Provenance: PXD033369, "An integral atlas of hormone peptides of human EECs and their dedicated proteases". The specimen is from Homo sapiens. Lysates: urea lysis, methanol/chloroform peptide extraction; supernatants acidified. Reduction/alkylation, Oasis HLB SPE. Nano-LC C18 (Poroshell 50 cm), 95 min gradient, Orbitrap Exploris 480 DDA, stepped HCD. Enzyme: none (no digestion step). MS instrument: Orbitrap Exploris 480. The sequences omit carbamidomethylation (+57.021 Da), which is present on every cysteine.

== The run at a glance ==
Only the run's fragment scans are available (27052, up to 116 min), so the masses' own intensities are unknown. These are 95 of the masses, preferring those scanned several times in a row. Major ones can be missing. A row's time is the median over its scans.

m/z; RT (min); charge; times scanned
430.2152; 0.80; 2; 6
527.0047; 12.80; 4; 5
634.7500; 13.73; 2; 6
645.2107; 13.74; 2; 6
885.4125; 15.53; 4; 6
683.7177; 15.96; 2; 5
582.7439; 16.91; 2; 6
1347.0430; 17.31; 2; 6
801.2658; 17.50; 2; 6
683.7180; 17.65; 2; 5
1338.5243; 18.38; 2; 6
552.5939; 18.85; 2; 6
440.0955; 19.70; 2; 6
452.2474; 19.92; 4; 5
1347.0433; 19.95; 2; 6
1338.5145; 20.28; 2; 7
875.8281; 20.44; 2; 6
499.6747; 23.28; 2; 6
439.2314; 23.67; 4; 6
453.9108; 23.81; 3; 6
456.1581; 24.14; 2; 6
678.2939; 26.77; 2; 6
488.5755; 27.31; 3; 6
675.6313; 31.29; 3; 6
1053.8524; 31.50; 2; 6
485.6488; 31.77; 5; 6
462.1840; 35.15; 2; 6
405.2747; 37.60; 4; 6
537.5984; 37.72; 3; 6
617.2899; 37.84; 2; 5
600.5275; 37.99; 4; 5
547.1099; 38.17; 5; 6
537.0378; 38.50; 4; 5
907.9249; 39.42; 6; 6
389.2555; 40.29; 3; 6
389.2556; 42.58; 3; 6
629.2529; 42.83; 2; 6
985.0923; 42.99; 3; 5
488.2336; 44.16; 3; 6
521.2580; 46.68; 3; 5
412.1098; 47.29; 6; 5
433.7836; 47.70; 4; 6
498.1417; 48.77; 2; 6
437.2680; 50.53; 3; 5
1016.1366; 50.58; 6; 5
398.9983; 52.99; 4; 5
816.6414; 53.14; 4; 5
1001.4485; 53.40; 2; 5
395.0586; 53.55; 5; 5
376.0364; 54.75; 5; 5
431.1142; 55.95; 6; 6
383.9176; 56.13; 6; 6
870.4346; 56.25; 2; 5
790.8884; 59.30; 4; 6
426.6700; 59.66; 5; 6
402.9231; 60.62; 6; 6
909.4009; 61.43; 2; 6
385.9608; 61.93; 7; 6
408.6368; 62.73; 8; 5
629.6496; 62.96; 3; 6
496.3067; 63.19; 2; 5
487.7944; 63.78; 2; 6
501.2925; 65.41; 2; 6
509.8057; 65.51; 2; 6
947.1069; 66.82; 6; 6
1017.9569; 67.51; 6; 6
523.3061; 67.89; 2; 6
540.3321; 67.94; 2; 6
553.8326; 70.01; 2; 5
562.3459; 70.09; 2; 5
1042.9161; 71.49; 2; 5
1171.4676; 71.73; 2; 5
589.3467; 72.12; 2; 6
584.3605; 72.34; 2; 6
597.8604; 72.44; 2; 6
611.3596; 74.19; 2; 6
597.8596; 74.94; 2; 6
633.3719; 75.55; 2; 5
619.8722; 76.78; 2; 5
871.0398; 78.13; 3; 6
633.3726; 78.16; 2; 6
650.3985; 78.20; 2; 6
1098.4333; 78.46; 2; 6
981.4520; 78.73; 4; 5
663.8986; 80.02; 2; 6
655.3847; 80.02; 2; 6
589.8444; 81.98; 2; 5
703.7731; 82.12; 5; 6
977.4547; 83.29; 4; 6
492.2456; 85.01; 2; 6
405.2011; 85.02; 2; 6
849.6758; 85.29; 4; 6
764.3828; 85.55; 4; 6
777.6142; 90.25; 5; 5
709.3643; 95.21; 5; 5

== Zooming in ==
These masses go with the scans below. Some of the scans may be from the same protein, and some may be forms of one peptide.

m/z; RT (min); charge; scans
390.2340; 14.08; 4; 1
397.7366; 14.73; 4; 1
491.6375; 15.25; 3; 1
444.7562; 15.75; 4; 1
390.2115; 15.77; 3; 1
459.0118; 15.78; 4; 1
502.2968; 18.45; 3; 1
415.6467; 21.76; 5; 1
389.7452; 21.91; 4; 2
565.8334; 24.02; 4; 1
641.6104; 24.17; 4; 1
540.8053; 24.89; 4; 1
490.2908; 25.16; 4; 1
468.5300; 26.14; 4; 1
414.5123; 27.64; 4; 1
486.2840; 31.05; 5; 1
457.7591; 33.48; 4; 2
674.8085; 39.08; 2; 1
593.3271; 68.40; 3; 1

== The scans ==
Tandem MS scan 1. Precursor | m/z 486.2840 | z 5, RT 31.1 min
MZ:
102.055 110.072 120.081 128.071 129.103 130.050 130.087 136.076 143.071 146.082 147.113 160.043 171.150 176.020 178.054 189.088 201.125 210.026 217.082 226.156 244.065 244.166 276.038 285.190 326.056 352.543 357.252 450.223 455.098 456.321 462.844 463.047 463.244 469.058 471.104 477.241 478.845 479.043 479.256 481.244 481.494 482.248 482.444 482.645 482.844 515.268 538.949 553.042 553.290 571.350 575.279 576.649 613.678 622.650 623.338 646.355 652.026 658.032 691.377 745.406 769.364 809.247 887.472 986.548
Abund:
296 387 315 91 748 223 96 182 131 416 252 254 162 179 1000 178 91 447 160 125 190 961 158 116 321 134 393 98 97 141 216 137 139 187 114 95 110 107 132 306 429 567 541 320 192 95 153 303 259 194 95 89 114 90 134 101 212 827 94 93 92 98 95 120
Candidates:
  VVKKIETRDGKLVSESSDVLPK - 0.90
Identified fragments: 147.113 = y1; 244.166 = y2; 357.252 = y3; 456.321 = y4; 571.350 = y5; 745.406 = y7; 481.244 = y9++; 986.548 = b18++; 658.032 = b18+++; 129.103 = y1-H2O; 130.087 = y1-NH3; 226.156 = y2-H2O; 171.150 = a2; 102.055 = imm. E

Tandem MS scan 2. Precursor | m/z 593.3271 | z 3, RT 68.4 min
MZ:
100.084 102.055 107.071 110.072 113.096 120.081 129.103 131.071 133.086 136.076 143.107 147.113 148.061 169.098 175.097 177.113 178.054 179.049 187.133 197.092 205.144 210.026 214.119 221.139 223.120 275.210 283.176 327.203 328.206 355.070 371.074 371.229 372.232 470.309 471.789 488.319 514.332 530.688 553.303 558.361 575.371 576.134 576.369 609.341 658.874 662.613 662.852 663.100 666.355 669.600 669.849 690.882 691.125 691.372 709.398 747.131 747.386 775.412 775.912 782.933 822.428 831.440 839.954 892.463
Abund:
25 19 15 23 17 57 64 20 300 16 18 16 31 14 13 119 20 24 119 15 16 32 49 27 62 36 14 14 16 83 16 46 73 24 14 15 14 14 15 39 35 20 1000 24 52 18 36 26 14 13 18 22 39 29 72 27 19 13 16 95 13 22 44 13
Candidates:
  VNFTVDQIRAIMDKK - 0.90
Identified fragments: 147.113 = y1; 275.210 = y2; 609.341 = y10++; 658.874 = y11++; 709.398 = y12++; 782.933 = y13++; 839.954 = y14++; 214.119 = b2; 129.103 = y1-H2O; 831.440 = y14-NH3++; 197.092 = b2-NH3; 120.081 = imm. F

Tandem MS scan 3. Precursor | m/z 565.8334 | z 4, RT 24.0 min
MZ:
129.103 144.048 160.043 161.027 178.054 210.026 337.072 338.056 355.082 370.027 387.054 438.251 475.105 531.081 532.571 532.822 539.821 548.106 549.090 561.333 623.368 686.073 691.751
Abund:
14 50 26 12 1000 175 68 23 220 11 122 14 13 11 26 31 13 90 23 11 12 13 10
Candidates:
  TSSSRAVVVKKIETRDGKLVS - 0.60
Identified fragments: 438.251 = y8++; 623.368 = y11++; 686.073 = b19+++; 561.333 = prec-H2O++++

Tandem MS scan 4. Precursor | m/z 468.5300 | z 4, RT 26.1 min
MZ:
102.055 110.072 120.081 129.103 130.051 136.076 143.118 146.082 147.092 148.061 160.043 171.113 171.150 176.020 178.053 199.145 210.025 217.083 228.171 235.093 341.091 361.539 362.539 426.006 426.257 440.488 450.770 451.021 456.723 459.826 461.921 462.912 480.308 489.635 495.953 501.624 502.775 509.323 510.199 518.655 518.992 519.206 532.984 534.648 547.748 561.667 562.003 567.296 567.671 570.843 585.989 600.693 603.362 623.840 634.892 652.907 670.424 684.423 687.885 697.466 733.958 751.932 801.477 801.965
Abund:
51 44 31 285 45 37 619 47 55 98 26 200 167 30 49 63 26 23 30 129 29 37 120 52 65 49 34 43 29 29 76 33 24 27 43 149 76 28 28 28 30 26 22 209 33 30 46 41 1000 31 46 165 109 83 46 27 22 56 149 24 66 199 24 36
Candidates:
  AVVVKKIETRDGKLVSE - 0.99
Identified fragments: 148.061 = y1; 235.093 = y2; 502.775 = y9++; 567.296 = y10++; 623.840 = y11++; 687.885 = y12++; 751.932 = y13++; 501.624 = y13+++; 534.648 = y14+++; 567.671 = y15+++; 426.006 = y15++++; 600.693 = y16+++; 450.770 = y16++++; 171.113 = b2; 130.051 = y1-H2O; 217.083 = y2-H2O; 143.118 = a2; 171.150 = internal-VV-CO; 199.145 = internal-VV; 228.171 = internal-VK; 102.055 = imm. E; 426.257 = y15++++ M+1; 451.021 = y16++++ M+1

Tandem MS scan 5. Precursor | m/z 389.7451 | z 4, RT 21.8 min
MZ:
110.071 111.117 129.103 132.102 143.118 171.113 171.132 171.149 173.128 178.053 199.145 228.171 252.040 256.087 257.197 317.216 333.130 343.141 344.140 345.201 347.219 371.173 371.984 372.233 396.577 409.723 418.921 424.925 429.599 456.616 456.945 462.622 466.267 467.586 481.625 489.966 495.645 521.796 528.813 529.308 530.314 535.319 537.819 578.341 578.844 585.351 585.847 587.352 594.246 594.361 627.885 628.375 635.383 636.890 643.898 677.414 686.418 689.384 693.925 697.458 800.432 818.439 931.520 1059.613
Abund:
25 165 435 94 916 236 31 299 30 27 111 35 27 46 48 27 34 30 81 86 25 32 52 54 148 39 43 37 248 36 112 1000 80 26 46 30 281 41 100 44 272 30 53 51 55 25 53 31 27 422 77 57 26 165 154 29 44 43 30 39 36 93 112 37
Against scan 4, the neutral mass is about 315.14 Da lighter. The peaks in common include scan 4's b2. Shifted by that mass, divided by the ion's charge: that scan's y9++ to 345.201 (y6++ here), y10++ to 409.723 (y7++ here), y11++ to 466.267 (y8++ here), y12++ to 530.314 (y9++ here), y13++ to 594.361 (y10++ here).
Candidates:
  AVVVKKIETRDGKL - 0.99
Identified fragments: 132.102 = y1; 317.216 = y3; 345.201 = y6++; 818.439 = y7; 409.723 = y7++; 931.520 = y8; 466.267 = y8++; 1059.613 = y9; 530.314 = y9++; 594.361 = y10++; 396.577 = y10+++; 643.898 = y11++; 429.599 = y11+++; 462.622 = y12+++; 347.219 = y12++++; 495.645 = y13+++; 371.984 = y13++++; 171.113 = b2; 800.432 = y7-H2O; 521.796 = y9-NH3++; 585.351 = y10-H2O++; 585.847 = y10-NH3++; 635.383 = y11-NH3++; 143.118 = a2; 171.149 = internal-VV-CO; 199.145 = internal-VV; 228.171 = internal-VK; 257.197 = internal-KK; 372.233 = y13++++ M+1

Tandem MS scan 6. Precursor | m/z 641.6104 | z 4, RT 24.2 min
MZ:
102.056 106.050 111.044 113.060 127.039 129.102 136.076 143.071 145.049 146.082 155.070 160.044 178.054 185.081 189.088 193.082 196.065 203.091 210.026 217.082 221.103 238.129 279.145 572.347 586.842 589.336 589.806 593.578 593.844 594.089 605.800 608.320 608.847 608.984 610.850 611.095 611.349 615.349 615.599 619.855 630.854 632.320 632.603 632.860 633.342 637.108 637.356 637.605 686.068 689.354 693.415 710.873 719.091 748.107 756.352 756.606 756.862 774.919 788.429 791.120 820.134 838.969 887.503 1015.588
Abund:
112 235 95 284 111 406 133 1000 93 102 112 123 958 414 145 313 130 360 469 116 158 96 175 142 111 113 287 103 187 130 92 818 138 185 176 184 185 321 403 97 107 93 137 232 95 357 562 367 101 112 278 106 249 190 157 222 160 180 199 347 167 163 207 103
Candidates:
  TSSSRAVVVKKIETRDGKLVSESS - 0.99
Identified fragments: 106.050 = y1; 193.082 = y2; 589.806 = y11++; 710.873 = y13++; 774.919 = y14++; 838.969 = y15++; 189.088 = b2; 689.354 = b7; 788.429 = b8; 887.503 = b9; 1015.588 = b10; 572.347 = b11++; 693.415 = b13++; 686.068 = b19+++; 719.091 = b20+++; 748.107 = b21+++; 791.120 = b22+++; 820.134 = b23+++; 637.108 = prec-H2O++++; 637.356 = prec-NH3++++; 102.056 = imm. E; 637.605 = prec-NH3++++ M+1

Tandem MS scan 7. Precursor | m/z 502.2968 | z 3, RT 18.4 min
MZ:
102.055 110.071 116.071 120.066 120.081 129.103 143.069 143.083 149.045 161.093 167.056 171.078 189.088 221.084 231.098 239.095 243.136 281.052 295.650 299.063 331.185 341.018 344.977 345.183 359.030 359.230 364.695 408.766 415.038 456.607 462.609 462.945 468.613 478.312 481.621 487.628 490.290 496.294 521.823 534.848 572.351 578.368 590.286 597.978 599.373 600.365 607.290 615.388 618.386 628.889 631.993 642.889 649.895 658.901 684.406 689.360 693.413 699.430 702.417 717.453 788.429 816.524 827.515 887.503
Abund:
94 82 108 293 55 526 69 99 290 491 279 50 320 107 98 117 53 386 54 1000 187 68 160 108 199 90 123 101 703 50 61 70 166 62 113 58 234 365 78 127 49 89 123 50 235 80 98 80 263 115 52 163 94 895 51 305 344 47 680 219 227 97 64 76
Relative to scan 6, the neutral mass is about 1058.54 Da lighter. The peaks in common include that scan's b2, b7, b8, b9, b11++ and b13++.
Candidates:
  TSSSRAVVVKKIET - 0.99
Identified fragments: 120.066 = y1; 490.290 = y4; 618.386 = y5; 717.453 = y6; 359.230 = y6++; 816.524 = y7; 408.766 = y7++; 615.388 = y11++; 658.901 = y12++; 702.417 = y13++; 468.613 = y13+++; 189.088 = b2; 590.286 = b6; 295.650 = b6++; 689.360 = b7; 345.183 = b7++; 788.429 = b8; 887.503 = b9; 572.351 = b11++; 628.889 = b12++; 693.413 = b13++; 102.055 = y1-H2O; 231.098 = y2-H2O; 649.895 = y12-H2O++; 171.078 = b2-H2O; 684.406 = b13-H2O++; 161.093 = a2; 496.294 = prec-H2O+++; 243.136 = internal-IE

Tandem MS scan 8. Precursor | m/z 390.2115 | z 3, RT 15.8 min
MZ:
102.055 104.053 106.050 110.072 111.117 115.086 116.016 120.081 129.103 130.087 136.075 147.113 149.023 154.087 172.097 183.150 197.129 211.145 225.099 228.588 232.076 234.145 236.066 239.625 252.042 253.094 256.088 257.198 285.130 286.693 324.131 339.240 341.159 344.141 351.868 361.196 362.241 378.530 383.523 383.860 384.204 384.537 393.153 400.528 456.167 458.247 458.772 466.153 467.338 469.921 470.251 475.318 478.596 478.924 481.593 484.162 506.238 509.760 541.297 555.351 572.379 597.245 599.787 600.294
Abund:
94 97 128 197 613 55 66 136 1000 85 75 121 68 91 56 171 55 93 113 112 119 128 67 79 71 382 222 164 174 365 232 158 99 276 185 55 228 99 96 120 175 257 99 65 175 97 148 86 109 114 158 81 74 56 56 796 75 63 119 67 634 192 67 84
Candidates:
  DHACIPIKKS - 0.99
Identified fragments: 106.050 = y1; 234.145 = y2; 362.241 = y3; 572.379 = y5; 286.693 = y5++; 458.772 = y8++; 351.868 = y9+++; 253.094 = b2; 324.131 = b3; 484.162 = b4; 597.245 = b5; 555.351 = y5-NH3; 466.153 = b4-H2O; 225.099 = a2; 456.167 = a4; 384.204 = prec-H2O+++; 384.537 = prec-NH3+++; 339.240 = internal-PIK; 467.338 = internal-PIKK; 110.072 = imm. H

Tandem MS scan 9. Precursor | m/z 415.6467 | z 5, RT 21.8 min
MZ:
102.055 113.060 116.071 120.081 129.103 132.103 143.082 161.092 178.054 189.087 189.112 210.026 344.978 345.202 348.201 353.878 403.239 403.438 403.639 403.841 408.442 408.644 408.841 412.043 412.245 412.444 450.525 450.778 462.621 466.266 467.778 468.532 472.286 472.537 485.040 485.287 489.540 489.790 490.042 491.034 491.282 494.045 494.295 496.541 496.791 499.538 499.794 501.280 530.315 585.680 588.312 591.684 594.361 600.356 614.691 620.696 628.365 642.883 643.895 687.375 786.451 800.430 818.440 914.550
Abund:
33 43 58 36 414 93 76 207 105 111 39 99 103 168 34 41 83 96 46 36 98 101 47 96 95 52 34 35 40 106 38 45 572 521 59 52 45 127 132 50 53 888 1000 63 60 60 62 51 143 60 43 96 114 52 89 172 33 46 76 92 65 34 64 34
Compared with scan 6, this peptide measures about 489.22 Da lighter. Recurring here: scan 6's b2. Shifted by that mass, divided by the ion's charge: scan 6's y11++ to 345.202 (y6++ here), y13++ to 466.266 (y8++ here), y14++ to 530.315 (y9++ here), y15++ to 594.361 (y10++ here).
Candidates:
  TSSSRAVVVKKIETRDGKL - 0.99
Identified fragments: 132.103 = y1; 345.202 = y6++; 818.440 = y7; 466.266 = y8++; 530.315 = y9++; 353.878 = y9+++; 594.361 = y10++; 643.895 = y11++; 462.621 = y12+++; 189.087 = b2; 800.430 = y7-H2O; 161.092 = a2; 412.043 = prec-H2O^5; 412.245 = prec-NH3^5; 102.055 = imm. E; 412.444 = prec-NH3^5 M+1

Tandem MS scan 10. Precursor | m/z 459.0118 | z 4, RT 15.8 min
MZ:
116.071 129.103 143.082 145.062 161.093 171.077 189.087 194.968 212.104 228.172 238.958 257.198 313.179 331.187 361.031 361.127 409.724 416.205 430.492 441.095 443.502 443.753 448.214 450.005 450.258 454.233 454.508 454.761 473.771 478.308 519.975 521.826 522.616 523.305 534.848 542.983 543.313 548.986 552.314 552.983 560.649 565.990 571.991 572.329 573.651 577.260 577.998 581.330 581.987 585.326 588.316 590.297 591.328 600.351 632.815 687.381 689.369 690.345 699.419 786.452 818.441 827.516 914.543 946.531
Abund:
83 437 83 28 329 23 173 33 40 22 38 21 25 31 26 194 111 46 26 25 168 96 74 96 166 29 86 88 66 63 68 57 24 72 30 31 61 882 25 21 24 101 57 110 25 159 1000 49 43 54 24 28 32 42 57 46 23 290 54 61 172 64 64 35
Against scan 9, this peptide measures about 241.18 Da lighter. The peaks in common include scan 9's b2. Shifted by that mass, divided by the ion's charge: that scan's y7 to 577.260 (y5 here), y9++ to 409.724 (y7++ here), y10++ to 473.771 (y8++ here), y11++ to 523.305 (y9++ here).
Candidates:
  TSSSRAVVVKKIETRDG - 0.99
Identified fragments: 448.214 = y4; 577.260 = y5; 690.345 = y6; 818.441 = y7; 409.724 = y7++; 946.531 = y8; 473.771 = y8++; 523.305 = y9++; 519.975 = y14+++; 548.986 = y15+++; 577.998 = y16+++; 189.087 = b2; 590.297 = b6; 171.077 = b2-H2O; 161.093 = a2; 454.508 = prec-H2O++++; 228.172 = internal-VK; 257.198 = internal-KK; 454.761 = prec-H2O++++ M+1

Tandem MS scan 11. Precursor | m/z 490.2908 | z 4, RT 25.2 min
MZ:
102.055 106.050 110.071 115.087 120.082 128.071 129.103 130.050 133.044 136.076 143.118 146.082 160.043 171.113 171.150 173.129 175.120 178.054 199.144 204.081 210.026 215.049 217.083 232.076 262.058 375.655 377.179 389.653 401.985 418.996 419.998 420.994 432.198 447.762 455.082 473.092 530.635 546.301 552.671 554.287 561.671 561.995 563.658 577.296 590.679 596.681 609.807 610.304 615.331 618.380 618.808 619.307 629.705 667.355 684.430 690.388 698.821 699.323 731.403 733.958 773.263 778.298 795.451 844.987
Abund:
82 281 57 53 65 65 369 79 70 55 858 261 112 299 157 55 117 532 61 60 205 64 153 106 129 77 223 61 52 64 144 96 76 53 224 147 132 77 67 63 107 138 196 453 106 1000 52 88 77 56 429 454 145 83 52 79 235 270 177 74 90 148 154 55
Against scan 4, this peptide measures about 87.04 Da heavier. Recurring here: that scan's b2. Shifted by that mass, divided by the ion's charge: that scan's y11++ to 667.355 (y12++ here), y12++ to 731.403 (y13++ here), y13++ to 795.451 (y14++ here), y13+++ to 530.635 (y14+++ here), y14+++ to 563.658 (y15+++ here).
Candidates:
  AVVVKKIETRDGKLVSES - 0.90
Identified fragments: 106.050 = y1; 667.355 = y12++; 731.403 = y13++; 795.451 = y14++; 530.635 = y14+++; 844.987 = y15++; 563.658 = y15+++; 596.681 = y16+++; 447.762 = y16++++; 629.705 = y17+++; 171.113 = b2; 217.083 = y2-H2O; 143.118 = a2; 102.055 = imm. E

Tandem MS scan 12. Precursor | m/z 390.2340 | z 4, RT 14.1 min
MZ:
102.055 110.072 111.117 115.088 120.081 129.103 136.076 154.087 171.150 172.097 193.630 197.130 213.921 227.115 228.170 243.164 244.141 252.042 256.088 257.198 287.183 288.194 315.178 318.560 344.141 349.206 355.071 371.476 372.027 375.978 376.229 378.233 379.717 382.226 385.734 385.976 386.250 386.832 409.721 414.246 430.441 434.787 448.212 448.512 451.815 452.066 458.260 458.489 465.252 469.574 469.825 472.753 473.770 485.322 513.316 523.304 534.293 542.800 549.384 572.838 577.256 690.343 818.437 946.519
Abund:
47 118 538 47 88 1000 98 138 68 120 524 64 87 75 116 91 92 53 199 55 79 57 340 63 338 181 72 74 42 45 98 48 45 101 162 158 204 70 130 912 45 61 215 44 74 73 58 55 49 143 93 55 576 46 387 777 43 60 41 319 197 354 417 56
Compared with scan 10, the neutral mass is about 275.11 Da lighter. Recurring here: scan 10's y4, y5, y6, y7, y7++, y8++ and y9++. Moved by the same mass: scan 10's b6 to 315.178 (b3 here).
Candidates:
  SRAVVVKKIETRDG - 0.99
Identified fragments: 448.212 = y4; 577.256 = y5; 690.343 = y6; 818.437 = y7; 409.721 = y7++; 473.770 = y8++; 523.304 = y9++; 349.206 = y9+++; 572.838 = y10++; 382.226 = y10+++; 244.141 = b2; 315.178 = b3; 414.246 = b4; 513.316 = b5; 434.787 = b8++; 465.252 = y8-NH3++; 227.115 = b2-NH3; 287.183 = a3; 386.250 = a4; 485.322 = a5; 385.734 = prec-H2O++++; 385.976 = prec-NH3++++; 228.170 = internal-VK; 257.198 = internal-KK; 102.055 = imm. E

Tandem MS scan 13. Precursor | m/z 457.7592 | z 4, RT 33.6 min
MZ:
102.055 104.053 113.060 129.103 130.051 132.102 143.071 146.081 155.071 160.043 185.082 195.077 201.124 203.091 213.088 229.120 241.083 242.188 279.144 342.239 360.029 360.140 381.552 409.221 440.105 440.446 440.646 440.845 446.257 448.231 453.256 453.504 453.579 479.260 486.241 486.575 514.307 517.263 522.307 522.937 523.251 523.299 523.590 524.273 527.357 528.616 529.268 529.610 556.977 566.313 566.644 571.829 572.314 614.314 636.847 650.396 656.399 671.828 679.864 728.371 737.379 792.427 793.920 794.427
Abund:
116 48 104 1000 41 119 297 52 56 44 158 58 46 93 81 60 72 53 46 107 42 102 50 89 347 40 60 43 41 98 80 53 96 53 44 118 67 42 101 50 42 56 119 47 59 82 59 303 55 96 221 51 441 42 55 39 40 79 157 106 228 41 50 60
Candidates:
  IKLDSEDKDKEGKPLL - 0.99
Identified fragments: 132.102 = y1; 342.239 = y3; 527.357 = y5; 656.399 = y6; 514.307 = y9++; 571.829 = y10++; 381.552 = y10+++; 679.864 = y12++; 453.579 = y12+++; 737.379 = y13++; 793.920 = y14++; 529.610 = y14+++; 572.314 = y15+++; 242.188 = b2; 792.427 = b14++; 528.616 = b14+++; 566.313 = b15+++; 728.371 = y13-H2O++; 453.256 = prec-H2O++++; 453.504 = prec-NH3++++; 102.055 = imm. E; 794.427 = y14++ M+1

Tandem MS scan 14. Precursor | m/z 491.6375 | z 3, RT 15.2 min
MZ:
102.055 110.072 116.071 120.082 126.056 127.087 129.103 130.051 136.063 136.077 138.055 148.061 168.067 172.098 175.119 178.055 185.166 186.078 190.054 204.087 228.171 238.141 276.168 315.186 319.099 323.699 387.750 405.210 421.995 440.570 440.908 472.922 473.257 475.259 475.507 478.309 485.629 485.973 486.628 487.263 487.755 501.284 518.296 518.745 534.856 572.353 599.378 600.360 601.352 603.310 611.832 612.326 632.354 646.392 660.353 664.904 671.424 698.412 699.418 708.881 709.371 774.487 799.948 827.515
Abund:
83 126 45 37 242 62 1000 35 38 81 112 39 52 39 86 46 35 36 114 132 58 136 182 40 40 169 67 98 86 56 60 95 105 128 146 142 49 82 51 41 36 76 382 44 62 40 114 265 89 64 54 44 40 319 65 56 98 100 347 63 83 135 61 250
Candidates:
  SSRAVVVKKIETR - 0.99
Identified fragments: 175.119 = y1; 276.168 = y2; 405.210 = y3; 518.296 = y4; 646.392 = y5; 323.699 = y5++; 774.487 = y6; 387.750 = y6++; 501.284 = b5; 699.418 = b7; 827.515 = b8; 478.309 = b9++; 534.856 = b10++; 599.378 = b11++; 315.186 = y5-NH3++; 671.424 = a7; 485.629 = prec-H2O+++; 102.055 = imm. E

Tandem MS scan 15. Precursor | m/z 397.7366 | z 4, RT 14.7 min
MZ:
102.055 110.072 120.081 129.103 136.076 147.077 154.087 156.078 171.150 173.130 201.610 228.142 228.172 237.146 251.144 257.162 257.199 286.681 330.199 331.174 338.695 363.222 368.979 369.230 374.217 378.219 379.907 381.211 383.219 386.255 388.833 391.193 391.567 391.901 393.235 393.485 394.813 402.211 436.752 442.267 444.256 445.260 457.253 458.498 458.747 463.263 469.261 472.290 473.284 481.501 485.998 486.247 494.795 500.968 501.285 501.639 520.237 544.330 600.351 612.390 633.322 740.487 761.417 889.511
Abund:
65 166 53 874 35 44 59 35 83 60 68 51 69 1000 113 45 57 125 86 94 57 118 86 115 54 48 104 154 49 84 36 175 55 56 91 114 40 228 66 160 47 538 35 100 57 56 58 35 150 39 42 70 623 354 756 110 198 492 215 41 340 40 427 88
Compared with scan 14, the neutral mass is about 115.03 Da heavier. The peaks in common include that scan's b5. Moved by the same mass, divided by the ion's charge: that scan's y2 to 391.193 (y3 here), y3 to 520.237 (y4 here), y4 to 633.322 (y5 here), y5 to 761.417 (y6 here), y5++ to 381.211 (y6++ here).
Candidates:
  SSRAVVVKKIETRD - 0.99
Identified fragments: 391.193 = y3; 520.237 = y4; 633.322 = y5; 761.417 = y6; 381.211 = y6++; 889.511 = y7; 445.260 = y7++; 494.795 = y8++; 330.199 = y8+++; 544.330 = y9++; 363.222 = y9+++; 500.968 = y13+++; 331.174 = b3; 402.211 = b4; 201.610 = b4++; 501.285 = b5; 251.144 = b5++; 600.351 = b6; 436.752 = y7-NH3++; 147.077 = a2; 374.217 = a4; 473.284 = a5; 393.235 = prec-H2O++++; 228.172 = internal-VK; 257.199 = internal-KK; 102.055 = imm. E; 393.485 = prec-H2O++++ M+1

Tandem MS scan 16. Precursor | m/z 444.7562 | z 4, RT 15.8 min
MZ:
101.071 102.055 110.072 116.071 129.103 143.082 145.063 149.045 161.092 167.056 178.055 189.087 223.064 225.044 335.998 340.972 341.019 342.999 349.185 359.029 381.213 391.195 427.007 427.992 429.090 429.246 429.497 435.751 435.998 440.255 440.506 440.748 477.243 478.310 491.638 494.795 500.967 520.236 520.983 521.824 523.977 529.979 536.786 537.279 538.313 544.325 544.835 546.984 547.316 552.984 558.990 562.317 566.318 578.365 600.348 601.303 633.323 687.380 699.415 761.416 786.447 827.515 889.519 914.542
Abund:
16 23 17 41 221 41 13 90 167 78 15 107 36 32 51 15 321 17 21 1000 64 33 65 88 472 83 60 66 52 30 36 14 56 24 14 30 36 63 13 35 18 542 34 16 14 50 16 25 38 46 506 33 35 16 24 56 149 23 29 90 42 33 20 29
Relative to scan 10, the neutral mass is about 57.02 Da lighter. Shared peaks include scan 10's b2. Shifted by that mass, divided by the ion's charge: scan 10's y4 to 391.195 (y3 here), y5 to 520.236 (y4 here), y6 to 633.323 (y5 here), y7 to 761.416 (y6 here), y7++ to 381.213 (y6++ here).
Candidates:
  TSSSRAVVVKKIETRD - 0.99
Identified fragments: 391.195 = y3; 520.236 = y4; 633.323 = y5; 761.416 = y6; 381.213 = y6++; 889.519 = y7; 494.795 = y8++; 544.325 = y9++; 500.967 = y13+++; 529.979 = y14+++; 558.990 = y15+++; 189.087 = b2; 161.092 = a2; 440.255 = prec-H2O++++; 102.055 = imm. E; 440.506 = prec-H2O++++ M+1

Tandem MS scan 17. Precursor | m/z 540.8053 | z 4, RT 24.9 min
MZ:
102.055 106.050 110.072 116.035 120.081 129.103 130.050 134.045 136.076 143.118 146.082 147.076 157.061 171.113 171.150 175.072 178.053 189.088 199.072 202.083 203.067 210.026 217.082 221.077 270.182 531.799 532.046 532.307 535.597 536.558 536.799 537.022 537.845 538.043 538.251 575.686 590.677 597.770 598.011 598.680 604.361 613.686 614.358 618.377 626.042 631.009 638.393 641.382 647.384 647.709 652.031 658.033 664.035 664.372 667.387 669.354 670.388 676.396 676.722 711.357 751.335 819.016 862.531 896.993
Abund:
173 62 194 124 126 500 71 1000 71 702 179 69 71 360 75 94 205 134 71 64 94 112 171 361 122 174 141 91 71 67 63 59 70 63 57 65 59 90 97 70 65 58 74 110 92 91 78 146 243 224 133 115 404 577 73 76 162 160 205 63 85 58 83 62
Against scan 11, the neutral mass is about 202.06 Da heavier. Shared peaks include scan 11's b2. Moved by the same mass, divided by the ion's charge: scan 11's y15+++ to 631.009 (y17+++ here), y16+++ to 664.035 (y18+++ here).
Candidates:
  AVVVKKIETRDGKLVSESSD - 0.90
Identified fragments: 134.045 = y1; 221.077 = y2; 631.009 = y17+++; 664.035 = y18+++; 171.113 = b2; 270.182 = b3; 819.016 = b15++; 862.531 = b16++; 618.377 = b17+++; 647.384 = b18+++; 676.396 = b19+++; 116.035 = y1-H2O; 203.067 = y2-H2O; 143.118 = a2; 102.055 = imm. E; 664.372 = y18+++ M+1

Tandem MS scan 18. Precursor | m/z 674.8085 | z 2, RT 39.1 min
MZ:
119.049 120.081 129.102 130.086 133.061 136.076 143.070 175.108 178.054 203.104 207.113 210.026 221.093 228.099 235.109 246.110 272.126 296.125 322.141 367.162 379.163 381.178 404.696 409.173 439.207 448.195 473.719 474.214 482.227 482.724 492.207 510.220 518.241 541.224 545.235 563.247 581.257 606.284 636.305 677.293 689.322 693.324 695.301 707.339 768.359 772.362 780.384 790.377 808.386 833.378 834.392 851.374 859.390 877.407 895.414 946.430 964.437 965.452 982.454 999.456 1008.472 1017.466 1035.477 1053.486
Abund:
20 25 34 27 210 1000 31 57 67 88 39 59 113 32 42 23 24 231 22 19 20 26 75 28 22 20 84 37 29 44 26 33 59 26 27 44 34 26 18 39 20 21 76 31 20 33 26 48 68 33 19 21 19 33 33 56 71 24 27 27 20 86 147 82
Candidates:
  TTSGYAGGLSSAYGG - 0.99
Identified fragments: 133.061 = y2; 296.125 = y3; 367.162 = y4; 541.224 = y6; 768.359 = y9; 203.104 = b2; 510.220 = b5; 581.257 = b6; 695.301 = b8; 808.386 = b9; 895.414 = b10; 982.454 = b11; 1053.486 = b12; 636.305 = y7-H2O; 693.324 = y8-H2O; 272.126 = b3-H2O; 492.207 = b5-H2O; 563.247 = b6-H2O; 677.293 = b8-H2O; 790.377 = b9-H2O; 877.407 = b10-H2O; 964.437 = b11-H2O; 1035.477 = b12-H2O; 175.108 = a2; 482.227 = a5; 207.113 = internal-YA-CO; 221.093 = internal-GY; 228.099 = internal-TSG-H2O; 235.109 = internal-YA; 246.110 = internal-TSG; 322.141 = internal-SAY; 379.163 = internal-SGYA; 409.173 = internal-TSGY; 136.076 = imm. Y

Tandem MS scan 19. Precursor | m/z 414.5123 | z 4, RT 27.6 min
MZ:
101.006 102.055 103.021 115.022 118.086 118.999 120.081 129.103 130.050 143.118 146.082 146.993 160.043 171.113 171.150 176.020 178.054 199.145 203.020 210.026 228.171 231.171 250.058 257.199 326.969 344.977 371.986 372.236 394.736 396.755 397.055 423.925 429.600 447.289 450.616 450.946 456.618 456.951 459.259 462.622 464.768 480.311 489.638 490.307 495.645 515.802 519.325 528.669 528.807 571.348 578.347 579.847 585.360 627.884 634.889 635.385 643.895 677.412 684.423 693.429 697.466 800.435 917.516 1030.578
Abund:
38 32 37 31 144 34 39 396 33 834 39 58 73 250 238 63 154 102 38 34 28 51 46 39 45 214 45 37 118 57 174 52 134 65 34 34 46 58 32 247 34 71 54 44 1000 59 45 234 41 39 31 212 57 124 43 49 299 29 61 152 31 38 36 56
Against scan 5, the neutral mass is about 99.07 Da heavier. Recurring here: that scan's b2. Shifted by that mass, divided by the ion's charge: that scan's y1 to 231.171 (y2 here), y6++ to 394.736 (y7++ here), y7 to 917.516 (y8 here), y7++ to 459.259 (y8++ here), y8++ to 515.802 (y9++ here).
Candidates:
  AVVVKKIETRDGKLV - 0.99
Identified fragments: 118.086 = y1; 231.171 = y2; 394.736 = y7++; 917.516 = y8; 459.259 = y8++; 515.802 = y9++; 579.847 = y10++; 643.895 = y11++; 429.600 = y11+++; 693.429 = y12++; 462.622 = y12+++; 495.645 = y13+++; 371.986 = y13++++; 528.669 = y14+++; 396.755 = y14++++; 171.113 = b2; 634.889 = y11-H2O++; 635.385 = y11-NH3++; 684.423 = y12-H2O++; 143.118 = a2; 171.150 = internal-VV-CO; 199.145 = internal-VV; 228.171 = internal-VK; 257.199 = internal-KK; 102.055 = imm. E; 372.236 = y13++++ M+1

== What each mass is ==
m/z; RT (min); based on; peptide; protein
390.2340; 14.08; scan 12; SRAVVVKKIETRDG; KRT8 (or a close relative)
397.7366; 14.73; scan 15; SSRAVVVKKIETRD; KRT8 (or a close relative)
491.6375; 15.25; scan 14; SSRAVVVKKIETR; KRT8 (or a close relative)
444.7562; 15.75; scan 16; TSSSRAVVVKKIETRD; KRT8 (or a close relative)
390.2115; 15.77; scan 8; DHACIPIKKS; EEF2
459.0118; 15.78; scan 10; TSSSRAVVVKKIETRDG; KRT8 (or a close relative)
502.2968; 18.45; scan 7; TSSSRAVVVKKIET; KRT8 (or a close relative)
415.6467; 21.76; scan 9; TSSSRAVVVKKIETRDGKL; KRT8 (or a close relative)
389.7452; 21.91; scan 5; AVVVKKIETRDGKL; KRT8 (or a close relative)
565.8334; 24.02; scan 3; TSSSRAVVVKKIETRDGKLVS (uncertain); KRT8 (or a close relative), if the peptide is right
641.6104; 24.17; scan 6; TSSSRAVVVKKIETRDGKLVSESS; KRT8 (or a close relative)
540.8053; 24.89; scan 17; AVVVKKIETRDGKLVSESSD; KRT8 (or a close relative)
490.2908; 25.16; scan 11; AVVVKKIETRDGKLVSES; KRT8 (or a close relative)
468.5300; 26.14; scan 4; AVVVKKIETRDGKLVSE; KRT8 (or a close relative)
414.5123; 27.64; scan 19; AVVVKKIETRDGKLV; KRT8 (or a close relative)
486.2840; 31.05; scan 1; VVKKIETRDGKLVSESSDVLPK; KRT8 (or a close relative)
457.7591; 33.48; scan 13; IKLDSEDKDKEGKPLL; EEF2
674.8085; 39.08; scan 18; TTSGYAGGLSSAYGG; KRT8 (or a close relative)
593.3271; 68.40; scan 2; VNFTVDQIRAIMDKK; EEF2

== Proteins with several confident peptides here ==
- Scans 1, 4, 5, 6, 7, 9, 10, 11, 12, 14, 15, 16, 17, 18 and 19: 15 peptides of Keratin, type II cytoskeletal 8 (KRT8, P05787). These scans cover residues 415-429 and 455-483 of its 483 residues. Scan 3 may belong here too.
- Scans 2, 8 and 13: 3 peptides of Elongation factor 2 (EEF2, P13639). These scans cover residues 2-16, 321-336 and 564-573 of its 858 residues.